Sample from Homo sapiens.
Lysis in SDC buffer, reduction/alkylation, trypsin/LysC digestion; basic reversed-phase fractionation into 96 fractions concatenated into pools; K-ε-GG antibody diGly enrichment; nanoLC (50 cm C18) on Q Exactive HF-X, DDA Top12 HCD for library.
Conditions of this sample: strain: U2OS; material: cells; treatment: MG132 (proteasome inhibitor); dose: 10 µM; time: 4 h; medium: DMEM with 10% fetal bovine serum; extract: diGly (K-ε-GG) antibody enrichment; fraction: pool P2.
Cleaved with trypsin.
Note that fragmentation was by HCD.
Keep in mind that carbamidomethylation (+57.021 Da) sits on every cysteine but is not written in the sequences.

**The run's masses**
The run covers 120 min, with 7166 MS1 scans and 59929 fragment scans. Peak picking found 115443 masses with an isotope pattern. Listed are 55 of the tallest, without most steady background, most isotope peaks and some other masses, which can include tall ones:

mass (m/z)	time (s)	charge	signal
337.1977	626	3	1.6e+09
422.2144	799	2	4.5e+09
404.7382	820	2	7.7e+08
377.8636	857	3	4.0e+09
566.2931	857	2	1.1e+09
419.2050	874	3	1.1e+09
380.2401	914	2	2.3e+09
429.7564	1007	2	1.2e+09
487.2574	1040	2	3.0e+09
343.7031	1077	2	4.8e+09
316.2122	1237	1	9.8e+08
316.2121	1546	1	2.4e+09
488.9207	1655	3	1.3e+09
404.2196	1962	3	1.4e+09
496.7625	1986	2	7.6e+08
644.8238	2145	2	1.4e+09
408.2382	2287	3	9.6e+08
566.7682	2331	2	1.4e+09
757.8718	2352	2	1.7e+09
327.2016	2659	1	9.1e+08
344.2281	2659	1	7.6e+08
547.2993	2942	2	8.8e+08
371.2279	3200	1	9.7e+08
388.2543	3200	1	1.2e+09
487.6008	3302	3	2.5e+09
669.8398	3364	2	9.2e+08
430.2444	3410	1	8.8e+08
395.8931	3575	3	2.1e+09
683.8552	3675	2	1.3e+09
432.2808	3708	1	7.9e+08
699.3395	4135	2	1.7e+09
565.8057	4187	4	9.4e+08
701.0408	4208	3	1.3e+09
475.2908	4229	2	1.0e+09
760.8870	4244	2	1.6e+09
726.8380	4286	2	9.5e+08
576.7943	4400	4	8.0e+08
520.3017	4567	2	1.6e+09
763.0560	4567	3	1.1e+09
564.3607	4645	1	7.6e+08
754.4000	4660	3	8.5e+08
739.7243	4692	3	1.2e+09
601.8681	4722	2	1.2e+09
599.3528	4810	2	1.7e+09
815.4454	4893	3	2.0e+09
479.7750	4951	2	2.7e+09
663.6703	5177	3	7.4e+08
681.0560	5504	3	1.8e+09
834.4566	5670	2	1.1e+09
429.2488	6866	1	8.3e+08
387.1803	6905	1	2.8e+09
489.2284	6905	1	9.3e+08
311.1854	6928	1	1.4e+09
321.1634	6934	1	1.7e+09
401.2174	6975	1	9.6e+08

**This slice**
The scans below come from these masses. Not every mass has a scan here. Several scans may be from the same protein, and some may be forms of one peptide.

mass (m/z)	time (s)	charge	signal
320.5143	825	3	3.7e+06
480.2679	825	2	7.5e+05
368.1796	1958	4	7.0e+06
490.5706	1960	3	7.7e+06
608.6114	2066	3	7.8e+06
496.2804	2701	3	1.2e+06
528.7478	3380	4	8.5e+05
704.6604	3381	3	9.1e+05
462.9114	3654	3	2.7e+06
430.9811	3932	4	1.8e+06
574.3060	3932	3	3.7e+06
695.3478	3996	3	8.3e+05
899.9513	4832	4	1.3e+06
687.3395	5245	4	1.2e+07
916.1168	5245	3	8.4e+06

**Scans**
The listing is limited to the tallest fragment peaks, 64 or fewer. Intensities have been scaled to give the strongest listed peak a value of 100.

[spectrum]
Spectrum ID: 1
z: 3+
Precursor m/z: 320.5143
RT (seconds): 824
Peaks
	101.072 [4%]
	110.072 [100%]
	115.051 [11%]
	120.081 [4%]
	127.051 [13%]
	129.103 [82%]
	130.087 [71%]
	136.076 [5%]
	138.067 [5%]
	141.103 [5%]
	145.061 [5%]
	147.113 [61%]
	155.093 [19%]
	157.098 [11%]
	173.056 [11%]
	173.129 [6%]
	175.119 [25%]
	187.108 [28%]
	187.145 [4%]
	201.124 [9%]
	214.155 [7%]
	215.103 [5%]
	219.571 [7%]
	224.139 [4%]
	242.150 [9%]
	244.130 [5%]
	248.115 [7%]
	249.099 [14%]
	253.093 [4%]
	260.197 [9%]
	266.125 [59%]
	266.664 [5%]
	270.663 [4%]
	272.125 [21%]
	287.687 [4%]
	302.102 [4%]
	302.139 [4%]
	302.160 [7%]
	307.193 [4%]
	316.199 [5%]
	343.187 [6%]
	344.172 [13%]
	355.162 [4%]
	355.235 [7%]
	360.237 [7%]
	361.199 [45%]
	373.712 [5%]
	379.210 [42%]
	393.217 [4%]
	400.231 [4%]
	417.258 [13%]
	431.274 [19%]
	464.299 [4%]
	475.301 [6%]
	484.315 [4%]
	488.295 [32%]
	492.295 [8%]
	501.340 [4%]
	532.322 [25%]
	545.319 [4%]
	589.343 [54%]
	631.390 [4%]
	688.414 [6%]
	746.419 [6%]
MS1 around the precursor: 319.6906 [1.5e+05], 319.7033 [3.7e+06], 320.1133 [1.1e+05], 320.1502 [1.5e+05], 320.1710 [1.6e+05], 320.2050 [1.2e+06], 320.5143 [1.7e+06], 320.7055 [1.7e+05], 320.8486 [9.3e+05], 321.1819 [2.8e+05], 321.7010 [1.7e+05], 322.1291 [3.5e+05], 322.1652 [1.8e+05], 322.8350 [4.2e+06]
Shortlist:
  VGDVTAK[GG]R (0.99)
Fragment assignments: a2 (129.103), b2 (157.098), y1 (175.119), a3 (244.130), b3 (272.125), y2-NH3 (400.231), y2 (417.258), y3 (488.295), y4 (589.343), y5 (688.414)

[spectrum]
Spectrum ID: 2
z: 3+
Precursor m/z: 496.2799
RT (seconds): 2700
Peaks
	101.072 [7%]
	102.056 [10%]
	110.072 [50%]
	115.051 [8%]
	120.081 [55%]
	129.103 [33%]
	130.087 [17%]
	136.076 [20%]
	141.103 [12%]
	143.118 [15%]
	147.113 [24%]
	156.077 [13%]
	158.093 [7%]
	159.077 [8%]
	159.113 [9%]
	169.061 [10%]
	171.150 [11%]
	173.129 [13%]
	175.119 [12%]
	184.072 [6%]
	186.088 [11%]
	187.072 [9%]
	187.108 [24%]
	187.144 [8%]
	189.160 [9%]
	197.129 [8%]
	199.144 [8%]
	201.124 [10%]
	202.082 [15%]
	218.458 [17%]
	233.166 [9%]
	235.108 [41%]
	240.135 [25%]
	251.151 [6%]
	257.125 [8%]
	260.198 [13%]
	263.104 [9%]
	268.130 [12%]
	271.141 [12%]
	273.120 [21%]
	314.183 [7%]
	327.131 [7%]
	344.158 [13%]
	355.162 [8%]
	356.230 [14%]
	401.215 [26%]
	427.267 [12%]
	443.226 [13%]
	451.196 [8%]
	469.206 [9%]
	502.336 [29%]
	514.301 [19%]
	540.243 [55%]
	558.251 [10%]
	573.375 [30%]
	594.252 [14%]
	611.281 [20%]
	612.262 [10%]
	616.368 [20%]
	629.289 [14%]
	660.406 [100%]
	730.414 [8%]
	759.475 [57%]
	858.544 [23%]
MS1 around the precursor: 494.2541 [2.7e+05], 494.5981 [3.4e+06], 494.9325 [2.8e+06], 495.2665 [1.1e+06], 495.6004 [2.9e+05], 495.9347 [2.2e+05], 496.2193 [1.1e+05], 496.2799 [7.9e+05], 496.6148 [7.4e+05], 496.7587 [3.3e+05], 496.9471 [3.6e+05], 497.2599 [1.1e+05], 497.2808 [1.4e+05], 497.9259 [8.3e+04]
Shortlist:
  EGVSNAAVVSAK[GG]LK (0.99)
Fragment assignments: a1 (102.056), y1-H2O (129.103), y1-NH3 (130.087), y1 (147.113), internal-NA-CO (158.093), a2 (159.077), internal-VS-CO (159.113), b2-H2O (169.061), internal-VV-CO (171.150), internal-SN-H2O (184.072), internal-NA (186.088), b2 (187.072), internal-VS (187.108), internal-VV (199.144), internal-SN (202.082), internal-NAA (257.125), y2 (260.198), b3-H2O (268.130), internal-SNA (273.120), internal-AK[GG] (314.183), internal-SNAA (344.158), b4-H2O (355.162), internal-K[GG]L (356.230), internal-SAK[GG] (401.215), internal-AK[GG]L (427.267), b5-H2O (469.206), y3 (502.336), internal-SAK[GG]L (514.301), b6-H2O (540.243), b6 (558.251), y4 (573.375), b7-H2O (611.281), b7-NH3 (612.262), b7 (629.289), y5 (660.406), y6 (759.475), y7 (858.544)

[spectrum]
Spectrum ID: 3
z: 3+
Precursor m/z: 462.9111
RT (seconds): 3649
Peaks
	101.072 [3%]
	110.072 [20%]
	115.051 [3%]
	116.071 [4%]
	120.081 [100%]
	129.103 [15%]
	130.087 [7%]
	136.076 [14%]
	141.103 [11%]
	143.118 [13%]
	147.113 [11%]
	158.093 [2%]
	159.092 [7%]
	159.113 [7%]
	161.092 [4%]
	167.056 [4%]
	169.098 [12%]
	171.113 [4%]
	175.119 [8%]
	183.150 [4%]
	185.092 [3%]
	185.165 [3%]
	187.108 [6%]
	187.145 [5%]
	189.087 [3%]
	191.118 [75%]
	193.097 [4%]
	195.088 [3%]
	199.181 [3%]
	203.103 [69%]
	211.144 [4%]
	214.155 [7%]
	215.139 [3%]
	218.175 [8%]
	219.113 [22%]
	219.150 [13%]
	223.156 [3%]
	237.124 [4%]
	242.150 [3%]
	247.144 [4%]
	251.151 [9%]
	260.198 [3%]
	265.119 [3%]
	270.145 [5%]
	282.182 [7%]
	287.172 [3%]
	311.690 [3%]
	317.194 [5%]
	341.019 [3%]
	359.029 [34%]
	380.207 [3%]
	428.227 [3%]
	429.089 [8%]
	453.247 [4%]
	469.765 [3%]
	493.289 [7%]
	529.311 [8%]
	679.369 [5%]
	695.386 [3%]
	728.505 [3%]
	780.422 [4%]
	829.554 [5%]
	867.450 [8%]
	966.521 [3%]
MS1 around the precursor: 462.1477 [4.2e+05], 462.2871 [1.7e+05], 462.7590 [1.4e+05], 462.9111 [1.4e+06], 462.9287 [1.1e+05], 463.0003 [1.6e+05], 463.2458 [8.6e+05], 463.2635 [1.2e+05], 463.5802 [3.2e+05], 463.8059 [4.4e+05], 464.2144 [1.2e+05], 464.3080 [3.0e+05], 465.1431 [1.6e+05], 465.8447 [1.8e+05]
Shortlist:
  AFVSTWK[GG]HLPS (0.50)
  other (0.50)
Fragment assignments: immonium H (110.072), immonium F (120.081), immonium W (159.092), internal-VS-CO (159.113), internal-ST-CO (161.092), internal-VS-H2O (169.098), internal-LP-CO (183.150), y2-H2O (185.092), internal-VS (187.108), internal-ST (189.087), a2 (191.118), y2 (203.103), internal-LP (211.144), b2 (219.113), internal-FV-CO (219.150), internal-HL-CO (223.156), internal-FV (247.144), internal-HL (251.151), internal-K[GG]H (380.207), y4 (453.247), internal-K[GG]HL (493.289), internal-WK[GG]HL (679.369), y5 (695.386)

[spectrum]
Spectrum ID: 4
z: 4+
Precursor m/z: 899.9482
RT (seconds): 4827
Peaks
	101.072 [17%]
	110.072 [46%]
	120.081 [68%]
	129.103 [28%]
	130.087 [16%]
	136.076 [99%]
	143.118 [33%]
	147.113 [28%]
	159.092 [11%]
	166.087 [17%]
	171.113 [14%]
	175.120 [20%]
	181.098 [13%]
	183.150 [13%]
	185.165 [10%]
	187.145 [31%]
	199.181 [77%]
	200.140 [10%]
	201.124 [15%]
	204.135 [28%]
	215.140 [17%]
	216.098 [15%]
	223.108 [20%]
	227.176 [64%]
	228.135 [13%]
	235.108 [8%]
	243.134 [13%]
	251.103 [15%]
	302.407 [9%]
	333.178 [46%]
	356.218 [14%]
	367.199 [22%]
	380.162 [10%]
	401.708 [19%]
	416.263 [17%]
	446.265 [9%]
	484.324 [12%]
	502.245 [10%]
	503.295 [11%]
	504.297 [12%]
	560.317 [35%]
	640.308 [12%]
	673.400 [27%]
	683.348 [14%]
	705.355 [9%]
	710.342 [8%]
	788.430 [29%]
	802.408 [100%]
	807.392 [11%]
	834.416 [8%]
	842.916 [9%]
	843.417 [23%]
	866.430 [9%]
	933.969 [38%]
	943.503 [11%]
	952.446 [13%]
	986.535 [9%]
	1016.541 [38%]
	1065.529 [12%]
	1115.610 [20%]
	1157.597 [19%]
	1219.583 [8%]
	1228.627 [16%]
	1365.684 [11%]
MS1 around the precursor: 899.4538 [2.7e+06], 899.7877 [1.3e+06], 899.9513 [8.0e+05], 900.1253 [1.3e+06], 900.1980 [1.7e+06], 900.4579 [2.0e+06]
Shortlist:
  YSFK[GG]GPHLVQSDGTVPFWAHAGNAIPSSDQIR (0.90)
Fragment assignments: immonium Q (101.072), immonium H (110.072), immonium F (120.081), immonium Y (136.076), immonium W (159.092), y1 (175.120), a2 (223.108), b2 (251.103), b3-H2O (380.162), y7(2+) (401.708), y3 (416.263), internal-PFWA (502.245), b4 (640.308), y13(2+) (683.348), y6 (705.355), internal-PFWAHA (710.342), y7 (802.408), b14-H2O(2+) (807.392), y17(2+) (933.969), y9 (986.535), y11 (1157.597), y12 (1228.627), y13 (1365.684)

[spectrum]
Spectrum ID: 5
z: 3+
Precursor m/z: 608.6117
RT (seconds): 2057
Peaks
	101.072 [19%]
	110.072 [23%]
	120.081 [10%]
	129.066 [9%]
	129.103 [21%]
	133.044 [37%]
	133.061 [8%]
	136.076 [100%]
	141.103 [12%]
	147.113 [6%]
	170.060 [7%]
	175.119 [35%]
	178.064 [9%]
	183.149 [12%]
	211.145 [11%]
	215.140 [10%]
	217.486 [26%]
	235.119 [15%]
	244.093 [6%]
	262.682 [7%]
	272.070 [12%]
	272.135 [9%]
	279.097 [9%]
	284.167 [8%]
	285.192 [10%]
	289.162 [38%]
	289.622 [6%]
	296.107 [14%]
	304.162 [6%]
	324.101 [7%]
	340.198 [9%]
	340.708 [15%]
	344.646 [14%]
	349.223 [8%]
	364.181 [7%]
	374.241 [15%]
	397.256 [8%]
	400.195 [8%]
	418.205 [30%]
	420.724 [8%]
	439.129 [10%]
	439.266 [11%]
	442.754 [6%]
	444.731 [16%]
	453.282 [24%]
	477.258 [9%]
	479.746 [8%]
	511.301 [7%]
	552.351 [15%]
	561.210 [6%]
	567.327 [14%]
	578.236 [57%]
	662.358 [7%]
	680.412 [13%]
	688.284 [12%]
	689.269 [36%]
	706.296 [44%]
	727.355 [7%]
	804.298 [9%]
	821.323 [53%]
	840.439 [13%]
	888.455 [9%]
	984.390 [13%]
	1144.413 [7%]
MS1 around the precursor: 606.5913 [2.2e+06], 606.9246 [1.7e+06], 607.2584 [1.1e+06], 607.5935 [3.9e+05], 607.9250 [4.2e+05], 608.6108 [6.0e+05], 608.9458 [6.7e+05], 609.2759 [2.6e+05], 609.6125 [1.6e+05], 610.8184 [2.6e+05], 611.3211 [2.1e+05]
Shortlist:
  LPK[GG]VQCYDQCENR (0.99)
Fragment assignments: immonium Q (101.072), immonium C(cam) (133.044), immonium Y (136.076), y1 (175.119), a2 (183.149), b2 (211.145), internal-DQ (244.093), y2-NH3 (272.135), internal-YD (279.097), y2 (289.162), y4(2+) (289.622), internal-CY-CO (296.107), internal-CY (324.101), internal-PK[GG] (340.198), b5(2+) (340.708), y5-H2O(2+) (344.646), y3-H2O (400.195), y3 (418.205), b6(2+) (420.724), internal-CYD (439.129), internal-PK[GG]V (439.266), b3 (453.282), b4 (552.351), y4-NH3 (561.210), internal-PK[GG]VQ (567.327), y4 (578.236), b5 (680.412), y5-H2O (688.284), y5-NH3 (689.269), y5 (706.296), internal-PK[GG]VQC (727.355), y6-NH3 (804.298), y6 (821.323), b6 (840.439), y7 (984.390), y8 (1144.413)

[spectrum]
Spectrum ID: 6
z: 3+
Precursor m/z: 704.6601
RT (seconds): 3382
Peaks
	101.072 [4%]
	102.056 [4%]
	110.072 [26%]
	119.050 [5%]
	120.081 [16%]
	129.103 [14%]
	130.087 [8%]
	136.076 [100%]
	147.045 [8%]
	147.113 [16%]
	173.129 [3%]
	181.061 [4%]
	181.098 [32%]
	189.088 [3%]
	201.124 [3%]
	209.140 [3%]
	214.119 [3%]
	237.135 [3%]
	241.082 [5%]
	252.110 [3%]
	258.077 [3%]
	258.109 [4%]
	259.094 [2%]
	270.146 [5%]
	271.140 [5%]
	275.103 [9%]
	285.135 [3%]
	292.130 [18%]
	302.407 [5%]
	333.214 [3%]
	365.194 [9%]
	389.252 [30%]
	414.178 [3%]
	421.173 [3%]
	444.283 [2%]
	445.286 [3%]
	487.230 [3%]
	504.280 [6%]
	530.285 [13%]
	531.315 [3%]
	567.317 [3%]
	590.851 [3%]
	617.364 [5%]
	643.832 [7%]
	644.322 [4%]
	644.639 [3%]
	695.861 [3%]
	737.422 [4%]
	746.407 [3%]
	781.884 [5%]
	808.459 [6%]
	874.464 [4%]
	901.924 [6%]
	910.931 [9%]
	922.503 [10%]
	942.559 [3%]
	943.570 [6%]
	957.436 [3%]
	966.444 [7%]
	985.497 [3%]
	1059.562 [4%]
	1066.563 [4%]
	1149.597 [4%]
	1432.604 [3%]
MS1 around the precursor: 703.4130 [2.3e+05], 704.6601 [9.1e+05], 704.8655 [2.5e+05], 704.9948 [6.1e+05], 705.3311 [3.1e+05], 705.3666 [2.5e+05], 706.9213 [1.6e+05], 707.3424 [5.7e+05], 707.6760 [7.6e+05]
Shortlist:
  YQEEFEHFQQELDK[GG]K (0.99)
Fragment assignments: immonium Q (101.072), immonium E (102.056), immonium H (110.072), immonium F (120.081), y1-H2O (129.103), y1-NH3 (130.087), immonium Y (136.076), y1 (147.113), internal-EE-H2O (241.082), internal-QE (258.109), internal-EE (259.094), b2-NH3 (275.103), internal-HF (285.135), b2 (292.130), y5-NH3(2+) (365.194), y2 (389.252), internal-FEH (414.178), b3 (421.173), y3 (504.280), y4 (617.364), y9(2+) (643.832), y5 (746.407), y11(2+) (781.884), y6 (874.464), y13-H2O(2+) (901.924), y13(2+) (910.931), y14-NH3(2+) (966.444), y7-NH3 (985.497), y8 (1149.597)
Probably mixed in: YSVHNAGISFSVK [z=2] - y3 (333.214), b4 (487.230), y5 (567.317), y7 (737.422), y8 (808.459), y9 (922.503), y10 (1059.562)

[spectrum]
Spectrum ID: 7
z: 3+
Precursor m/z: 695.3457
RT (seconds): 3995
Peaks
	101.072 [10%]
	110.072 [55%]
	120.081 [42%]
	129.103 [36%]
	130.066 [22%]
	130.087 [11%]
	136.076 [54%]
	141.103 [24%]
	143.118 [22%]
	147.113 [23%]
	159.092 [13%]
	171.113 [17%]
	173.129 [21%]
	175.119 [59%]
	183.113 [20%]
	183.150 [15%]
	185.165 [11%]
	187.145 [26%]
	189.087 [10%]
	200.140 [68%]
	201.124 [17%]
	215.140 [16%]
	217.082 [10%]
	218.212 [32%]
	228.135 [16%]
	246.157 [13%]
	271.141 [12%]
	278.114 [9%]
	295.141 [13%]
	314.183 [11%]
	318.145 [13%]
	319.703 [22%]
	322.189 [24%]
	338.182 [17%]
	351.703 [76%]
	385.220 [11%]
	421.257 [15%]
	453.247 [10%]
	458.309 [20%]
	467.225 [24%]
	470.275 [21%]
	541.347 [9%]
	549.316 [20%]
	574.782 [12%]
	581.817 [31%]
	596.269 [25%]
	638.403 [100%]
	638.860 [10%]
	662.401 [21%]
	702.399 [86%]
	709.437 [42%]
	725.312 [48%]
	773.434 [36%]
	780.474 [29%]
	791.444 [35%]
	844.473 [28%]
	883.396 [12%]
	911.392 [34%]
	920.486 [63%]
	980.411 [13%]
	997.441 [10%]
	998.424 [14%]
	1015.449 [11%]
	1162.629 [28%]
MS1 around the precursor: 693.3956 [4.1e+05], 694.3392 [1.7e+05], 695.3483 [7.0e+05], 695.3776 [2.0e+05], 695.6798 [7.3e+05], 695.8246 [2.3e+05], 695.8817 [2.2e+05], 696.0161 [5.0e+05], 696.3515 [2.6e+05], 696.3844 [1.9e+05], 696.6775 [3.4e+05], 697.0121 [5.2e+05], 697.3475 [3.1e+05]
Shortlist:
  DTLHEEWSK[GG]AAPM[Oxidation]LVAR (0.98)
Fragment assignments: immonium H (110.072), immonium W (159.092), y1 (175.119), a2 (189.087), b2 (217.082), y2 (246.157), y6-CH4SO(2+) (319.703), y6(2+) (351.703), internal-K[GG]AA (385.220), y4 (458.309), b4 (467.225), y5-CH4SO (541.347), b5 (596.269), y6-CH4SO (638.403), y6 (702.399), y7-CH4SO (709.437), b6 (725.312), y7 (773.434), y8-CH4SO (780.474), y8 (844.473), a7 (883.396), b7 (911.392), b8-H2O (980.411), b8 (998.424)

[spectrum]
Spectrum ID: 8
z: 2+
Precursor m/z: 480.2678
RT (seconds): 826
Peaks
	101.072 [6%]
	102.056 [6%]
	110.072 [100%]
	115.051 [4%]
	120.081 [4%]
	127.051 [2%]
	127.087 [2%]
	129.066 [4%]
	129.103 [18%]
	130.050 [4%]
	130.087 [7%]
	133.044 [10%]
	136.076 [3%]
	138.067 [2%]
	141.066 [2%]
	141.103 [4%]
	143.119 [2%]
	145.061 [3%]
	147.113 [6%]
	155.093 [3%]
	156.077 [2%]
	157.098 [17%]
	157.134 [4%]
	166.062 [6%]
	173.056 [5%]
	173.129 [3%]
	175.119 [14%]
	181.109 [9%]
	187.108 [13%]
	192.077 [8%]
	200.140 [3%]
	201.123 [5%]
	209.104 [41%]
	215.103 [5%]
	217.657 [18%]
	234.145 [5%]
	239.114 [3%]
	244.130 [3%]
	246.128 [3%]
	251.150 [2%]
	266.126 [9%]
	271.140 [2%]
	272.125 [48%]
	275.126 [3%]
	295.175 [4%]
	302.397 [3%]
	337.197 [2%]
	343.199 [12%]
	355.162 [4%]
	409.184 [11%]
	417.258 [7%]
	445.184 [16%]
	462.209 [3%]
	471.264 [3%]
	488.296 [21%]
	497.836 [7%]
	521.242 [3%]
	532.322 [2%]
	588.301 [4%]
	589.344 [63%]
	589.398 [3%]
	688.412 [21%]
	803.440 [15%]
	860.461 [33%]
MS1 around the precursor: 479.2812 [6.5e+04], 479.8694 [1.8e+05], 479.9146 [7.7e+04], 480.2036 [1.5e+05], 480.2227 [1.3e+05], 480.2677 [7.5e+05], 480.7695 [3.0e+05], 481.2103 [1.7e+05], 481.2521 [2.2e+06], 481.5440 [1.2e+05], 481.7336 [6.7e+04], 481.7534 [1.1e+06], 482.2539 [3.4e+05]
Same neutral mass as scan 1, at another charge and at about the same time. Shared peaks include that scan's b2, b3, y1, y2, y3, y4 and y5.
Shortlist:
  VGDVTAK[GG]R (0.99)
Fragment assignments: a2 (129.103), internal-GD-CO (145.061), b2 (157.098), internal-GD (173.056), internal-VT-CO (173.129), y1 (175.119), internal-DV-CO (187.108), internal-VT (201.123), internal-DV (215.103), a3 (244.130), b3 (272.125), y4(2+) (295.175), y2 (417.258), precursor-H2O(2+) (471.264), y3 (488.296), y4 (589.344), y5 (688.412), y6 (803.440), y7 (860.461)

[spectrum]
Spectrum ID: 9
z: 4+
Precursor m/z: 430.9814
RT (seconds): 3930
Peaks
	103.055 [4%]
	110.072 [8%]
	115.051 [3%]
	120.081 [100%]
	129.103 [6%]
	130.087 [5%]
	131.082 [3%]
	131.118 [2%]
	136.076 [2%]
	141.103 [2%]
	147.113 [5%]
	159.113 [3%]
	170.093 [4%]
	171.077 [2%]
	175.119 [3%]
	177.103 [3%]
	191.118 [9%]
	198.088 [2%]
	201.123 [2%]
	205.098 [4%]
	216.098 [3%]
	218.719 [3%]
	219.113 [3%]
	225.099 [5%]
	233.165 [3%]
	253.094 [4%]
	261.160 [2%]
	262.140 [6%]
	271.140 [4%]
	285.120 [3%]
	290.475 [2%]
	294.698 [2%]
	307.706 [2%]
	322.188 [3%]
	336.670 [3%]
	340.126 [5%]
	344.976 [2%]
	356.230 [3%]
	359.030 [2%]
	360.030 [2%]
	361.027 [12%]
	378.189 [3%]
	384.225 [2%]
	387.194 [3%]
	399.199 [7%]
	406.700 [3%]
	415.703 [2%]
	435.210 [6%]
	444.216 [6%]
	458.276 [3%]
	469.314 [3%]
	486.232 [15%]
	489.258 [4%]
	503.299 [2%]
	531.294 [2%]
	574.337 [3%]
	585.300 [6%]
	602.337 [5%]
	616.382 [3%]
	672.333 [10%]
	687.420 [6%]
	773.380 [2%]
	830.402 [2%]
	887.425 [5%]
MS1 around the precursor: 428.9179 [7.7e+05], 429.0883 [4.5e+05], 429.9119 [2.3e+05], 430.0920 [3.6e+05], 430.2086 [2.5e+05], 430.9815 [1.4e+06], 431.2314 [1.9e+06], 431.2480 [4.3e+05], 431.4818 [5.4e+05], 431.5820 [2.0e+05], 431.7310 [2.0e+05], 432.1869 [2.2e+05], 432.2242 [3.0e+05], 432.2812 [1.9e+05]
Shortlist:
  LK[GG]LFAFGGTSVSHDK (0.99)
Fragment assignments: immonium H (110.072), internal-GG (115.051), immonium F (120.081), y1-H2O (129.103), y1-NH3 (130.087), y1 (147.113), internal-FG-CO (177.103), internal-FA-CO (191.118), internal-GGT-H2O (198.088), internal-FG (205.098), internal-GGT (216.098), internal-FA (219.113), internal-SH (225.099), internal-LF-CO (233.165), internal-HD (253.094), internal-LF (261.160), y2 (262.140), y6(2+) (336.670), internal-SHD (340.126), b2 (356.230), y7-H2O(2+) (378.189), y7(2+) (387.194), y3 (399.199), y8-H2O(2+) (406.700), y8(2+) (415.703), y9-H2O(2+) (435.210), y9(2+) (444.216), b3 (469.314), y4 (486.232), internal-K[GG]LF (503.299), internal-K[GG]LFA (574.337), y5 (585.300), b4 (616.382), y6 (672.333), b5 (687.420), y7 (773.380), y8 (830.402), y9 (887.425)

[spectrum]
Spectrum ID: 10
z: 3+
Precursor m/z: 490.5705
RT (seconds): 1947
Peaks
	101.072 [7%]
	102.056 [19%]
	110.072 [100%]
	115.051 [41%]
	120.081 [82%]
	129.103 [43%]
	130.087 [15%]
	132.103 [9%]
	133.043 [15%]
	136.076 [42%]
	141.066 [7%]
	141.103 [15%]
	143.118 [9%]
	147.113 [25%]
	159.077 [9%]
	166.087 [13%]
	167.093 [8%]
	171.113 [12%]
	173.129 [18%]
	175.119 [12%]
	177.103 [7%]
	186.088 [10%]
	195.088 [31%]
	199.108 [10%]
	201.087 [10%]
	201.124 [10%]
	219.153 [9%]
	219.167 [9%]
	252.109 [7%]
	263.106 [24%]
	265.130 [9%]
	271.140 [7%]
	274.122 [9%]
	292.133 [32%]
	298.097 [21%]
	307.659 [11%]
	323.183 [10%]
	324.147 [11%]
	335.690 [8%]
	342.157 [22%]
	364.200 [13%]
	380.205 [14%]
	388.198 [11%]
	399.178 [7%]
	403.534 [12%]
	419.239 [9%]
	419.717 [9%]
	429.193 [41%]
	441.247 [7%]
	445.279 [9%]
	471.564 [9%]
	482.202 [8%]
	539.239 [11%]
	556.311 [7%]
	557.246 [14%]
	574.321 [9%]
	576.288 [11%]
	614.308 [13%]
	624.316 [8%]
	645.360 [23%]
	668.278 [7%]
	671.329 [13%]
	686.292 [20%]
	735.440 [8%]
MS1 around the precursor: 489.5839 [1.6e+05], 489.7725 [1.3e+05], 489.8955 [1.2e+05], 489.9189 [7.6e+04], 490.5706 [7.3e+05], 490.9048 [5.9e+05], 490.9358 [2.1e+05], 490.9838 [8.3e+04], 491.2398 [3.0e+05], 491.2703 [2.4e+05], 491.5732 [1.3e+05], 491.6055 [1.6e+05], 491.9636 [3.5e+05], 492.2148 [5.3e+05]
Shortlist:
  FGHGSAELK[GG]HCL (0.99)
Fragment assignments: immonium E (102.056), immonium H (110.072), immonium F (120.081), y1 (132.103), immonium C(cam) (133.043), a2 (177.103), internal-GHG (252.109), y2-H2O (274.122), y2 (292.133), b3-H2O (324.147), b3 (342.157), b4 (399.178), y3 (429.193), b6-H2O (539.239), internal-AELK[GG] (556.311), b6 (557.246), b7-H2O (668.278), y4 (671.329), b7 (686.292)

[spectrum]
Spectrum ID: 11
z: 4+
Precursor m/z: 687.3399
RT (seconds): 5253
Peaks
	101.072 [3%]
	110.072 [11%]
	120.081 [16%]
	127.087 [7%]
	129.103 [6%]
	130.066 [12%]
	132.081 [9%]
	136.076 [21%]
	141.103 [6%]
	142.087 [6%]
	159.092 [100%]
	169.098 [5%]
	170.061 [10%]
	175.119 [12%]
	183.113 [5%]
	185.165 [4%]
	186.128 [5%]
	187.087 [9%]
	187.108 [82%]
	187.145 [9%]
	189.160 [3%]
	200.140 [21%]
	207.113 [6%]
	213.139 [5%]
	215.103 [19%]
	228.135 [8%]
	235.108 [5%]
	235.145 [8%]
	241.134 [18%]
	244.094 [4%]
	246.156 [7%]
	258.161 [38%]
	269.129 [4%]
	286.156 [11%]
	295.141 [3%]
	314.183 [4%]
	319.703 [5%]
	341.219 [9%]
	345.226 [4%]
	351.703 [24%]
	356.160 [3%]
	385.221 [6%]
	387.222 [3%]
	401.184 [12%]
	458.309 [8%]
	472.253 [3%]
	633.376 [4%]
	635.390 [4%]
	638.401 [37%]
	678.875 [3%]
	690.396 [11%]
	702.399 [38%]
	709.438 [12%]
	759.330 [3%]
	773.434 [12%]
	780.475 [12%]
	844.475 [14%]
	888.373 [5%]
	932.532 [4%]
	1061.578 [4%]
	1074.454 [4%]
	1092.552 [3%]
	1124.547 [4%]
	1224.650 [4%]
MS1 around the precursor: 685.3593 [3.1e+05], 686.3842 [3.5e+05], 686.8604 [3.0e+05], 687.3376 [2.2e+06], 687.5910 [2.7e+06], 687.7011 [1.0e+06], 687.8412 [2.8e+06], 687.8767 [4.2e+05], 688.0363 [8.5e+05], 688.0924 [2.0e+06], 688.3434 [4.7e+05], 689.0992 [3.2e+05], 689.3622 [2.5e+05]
Against scan 7, this peptide measures about 662.32 Da heavier. Recurring here: scan 7's y1, y2, y4, y6, y6(2+), y7 and y8.
Shortlist:
  DVWVYDTLHEEWSK[GG]AAPM[Oxidation]LVAR (0.90)
Fragment assignments: immonium H (110.072), immonium Y (136.076), internal-AP-CO (141.103), immonium W (159.092), internal-AP (169.098), y1 (175.119), a2 (187.108), b2 (215.103), y2 (246.156), internal-VW-CO (258.161), internal-VW (286.156), internal-K[GG]A (314.183), y6-CH4SO(2+) (319.703), y3 (345.226), y6(2+) (351.703), internal-K[GG]AA (385.221), y7(2+) (387.222), b3 (401.184), y4 (458.309), internal-SK[GG]AA (472.253), y6-CH4SO (638.401), y6 (702.399), y7-CH4SO (709.438), y7 (773.434), y8-CH4SO (780.475), y8 (844.475)

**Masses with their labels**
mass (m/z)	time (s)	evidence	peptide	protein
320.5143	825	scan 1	VGDVTAK[GG]R	ENC1
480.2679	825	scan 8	VGDVTAK[GG]R	ENC1
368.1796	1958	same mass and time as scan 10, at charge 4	FGHGSAELK[GG]HCL	ENC1
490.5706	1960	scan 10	FGHGSAELK[GG]HCL	ENC1
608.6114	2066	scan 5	LPK[GG]VQCYDQCENR	ENC1
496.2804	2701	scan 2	EGVSNAAVVSAK[GG]LK	ENC1
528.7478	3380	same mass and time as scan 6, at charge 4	YQEEFEHFQQELDK[GG]K	LMAN1
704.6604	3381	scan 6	YQEEFEHFQQELDK[GG]K	LMAN1
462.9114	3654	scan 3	AFVSTWK[GG]HLPS (uncertain)	ENC1, if the peptide is right
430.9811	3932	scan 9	LK[GG]LFAFGGTSVSHDK	ENC1
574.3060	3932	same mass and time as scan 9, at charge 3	LK[GG]LFAFGGTSVSHDK	ENC1
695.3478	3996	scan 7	DTLHEEWSK[GG]AAPM[Oxidation]LVAR	ENC1
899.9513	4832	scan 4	YSFK[GG]GPHLVQSDGTVPFWAHAGNAIPSSDQIR	LMAN1
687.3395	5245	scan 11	DVWVYDTLHEEWSK[GG]AAPM[Oxidation]LVAR	ENC1
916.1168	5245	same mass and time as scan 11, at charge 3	DVWVYDTLHEEWSK[GG]AAPM[Oxidation]LVAR	ENC1

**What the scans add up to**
- Scans 1, 2, 5, 7, 8, 9, 10 and 11: 7 peptides of Ectoderm-neural cortex protein 1 (ENC1, O14682). These scans cover residues 357-390, 432-471 and 521-528 of its 589 residues. Scan 3 may belong here too.
- Scans 4 and 6: 2 peptides of Protein ERGIC-53 (LMAN1, P49257). These scans cover residues 50-81 and 289-303 of its 510 residues.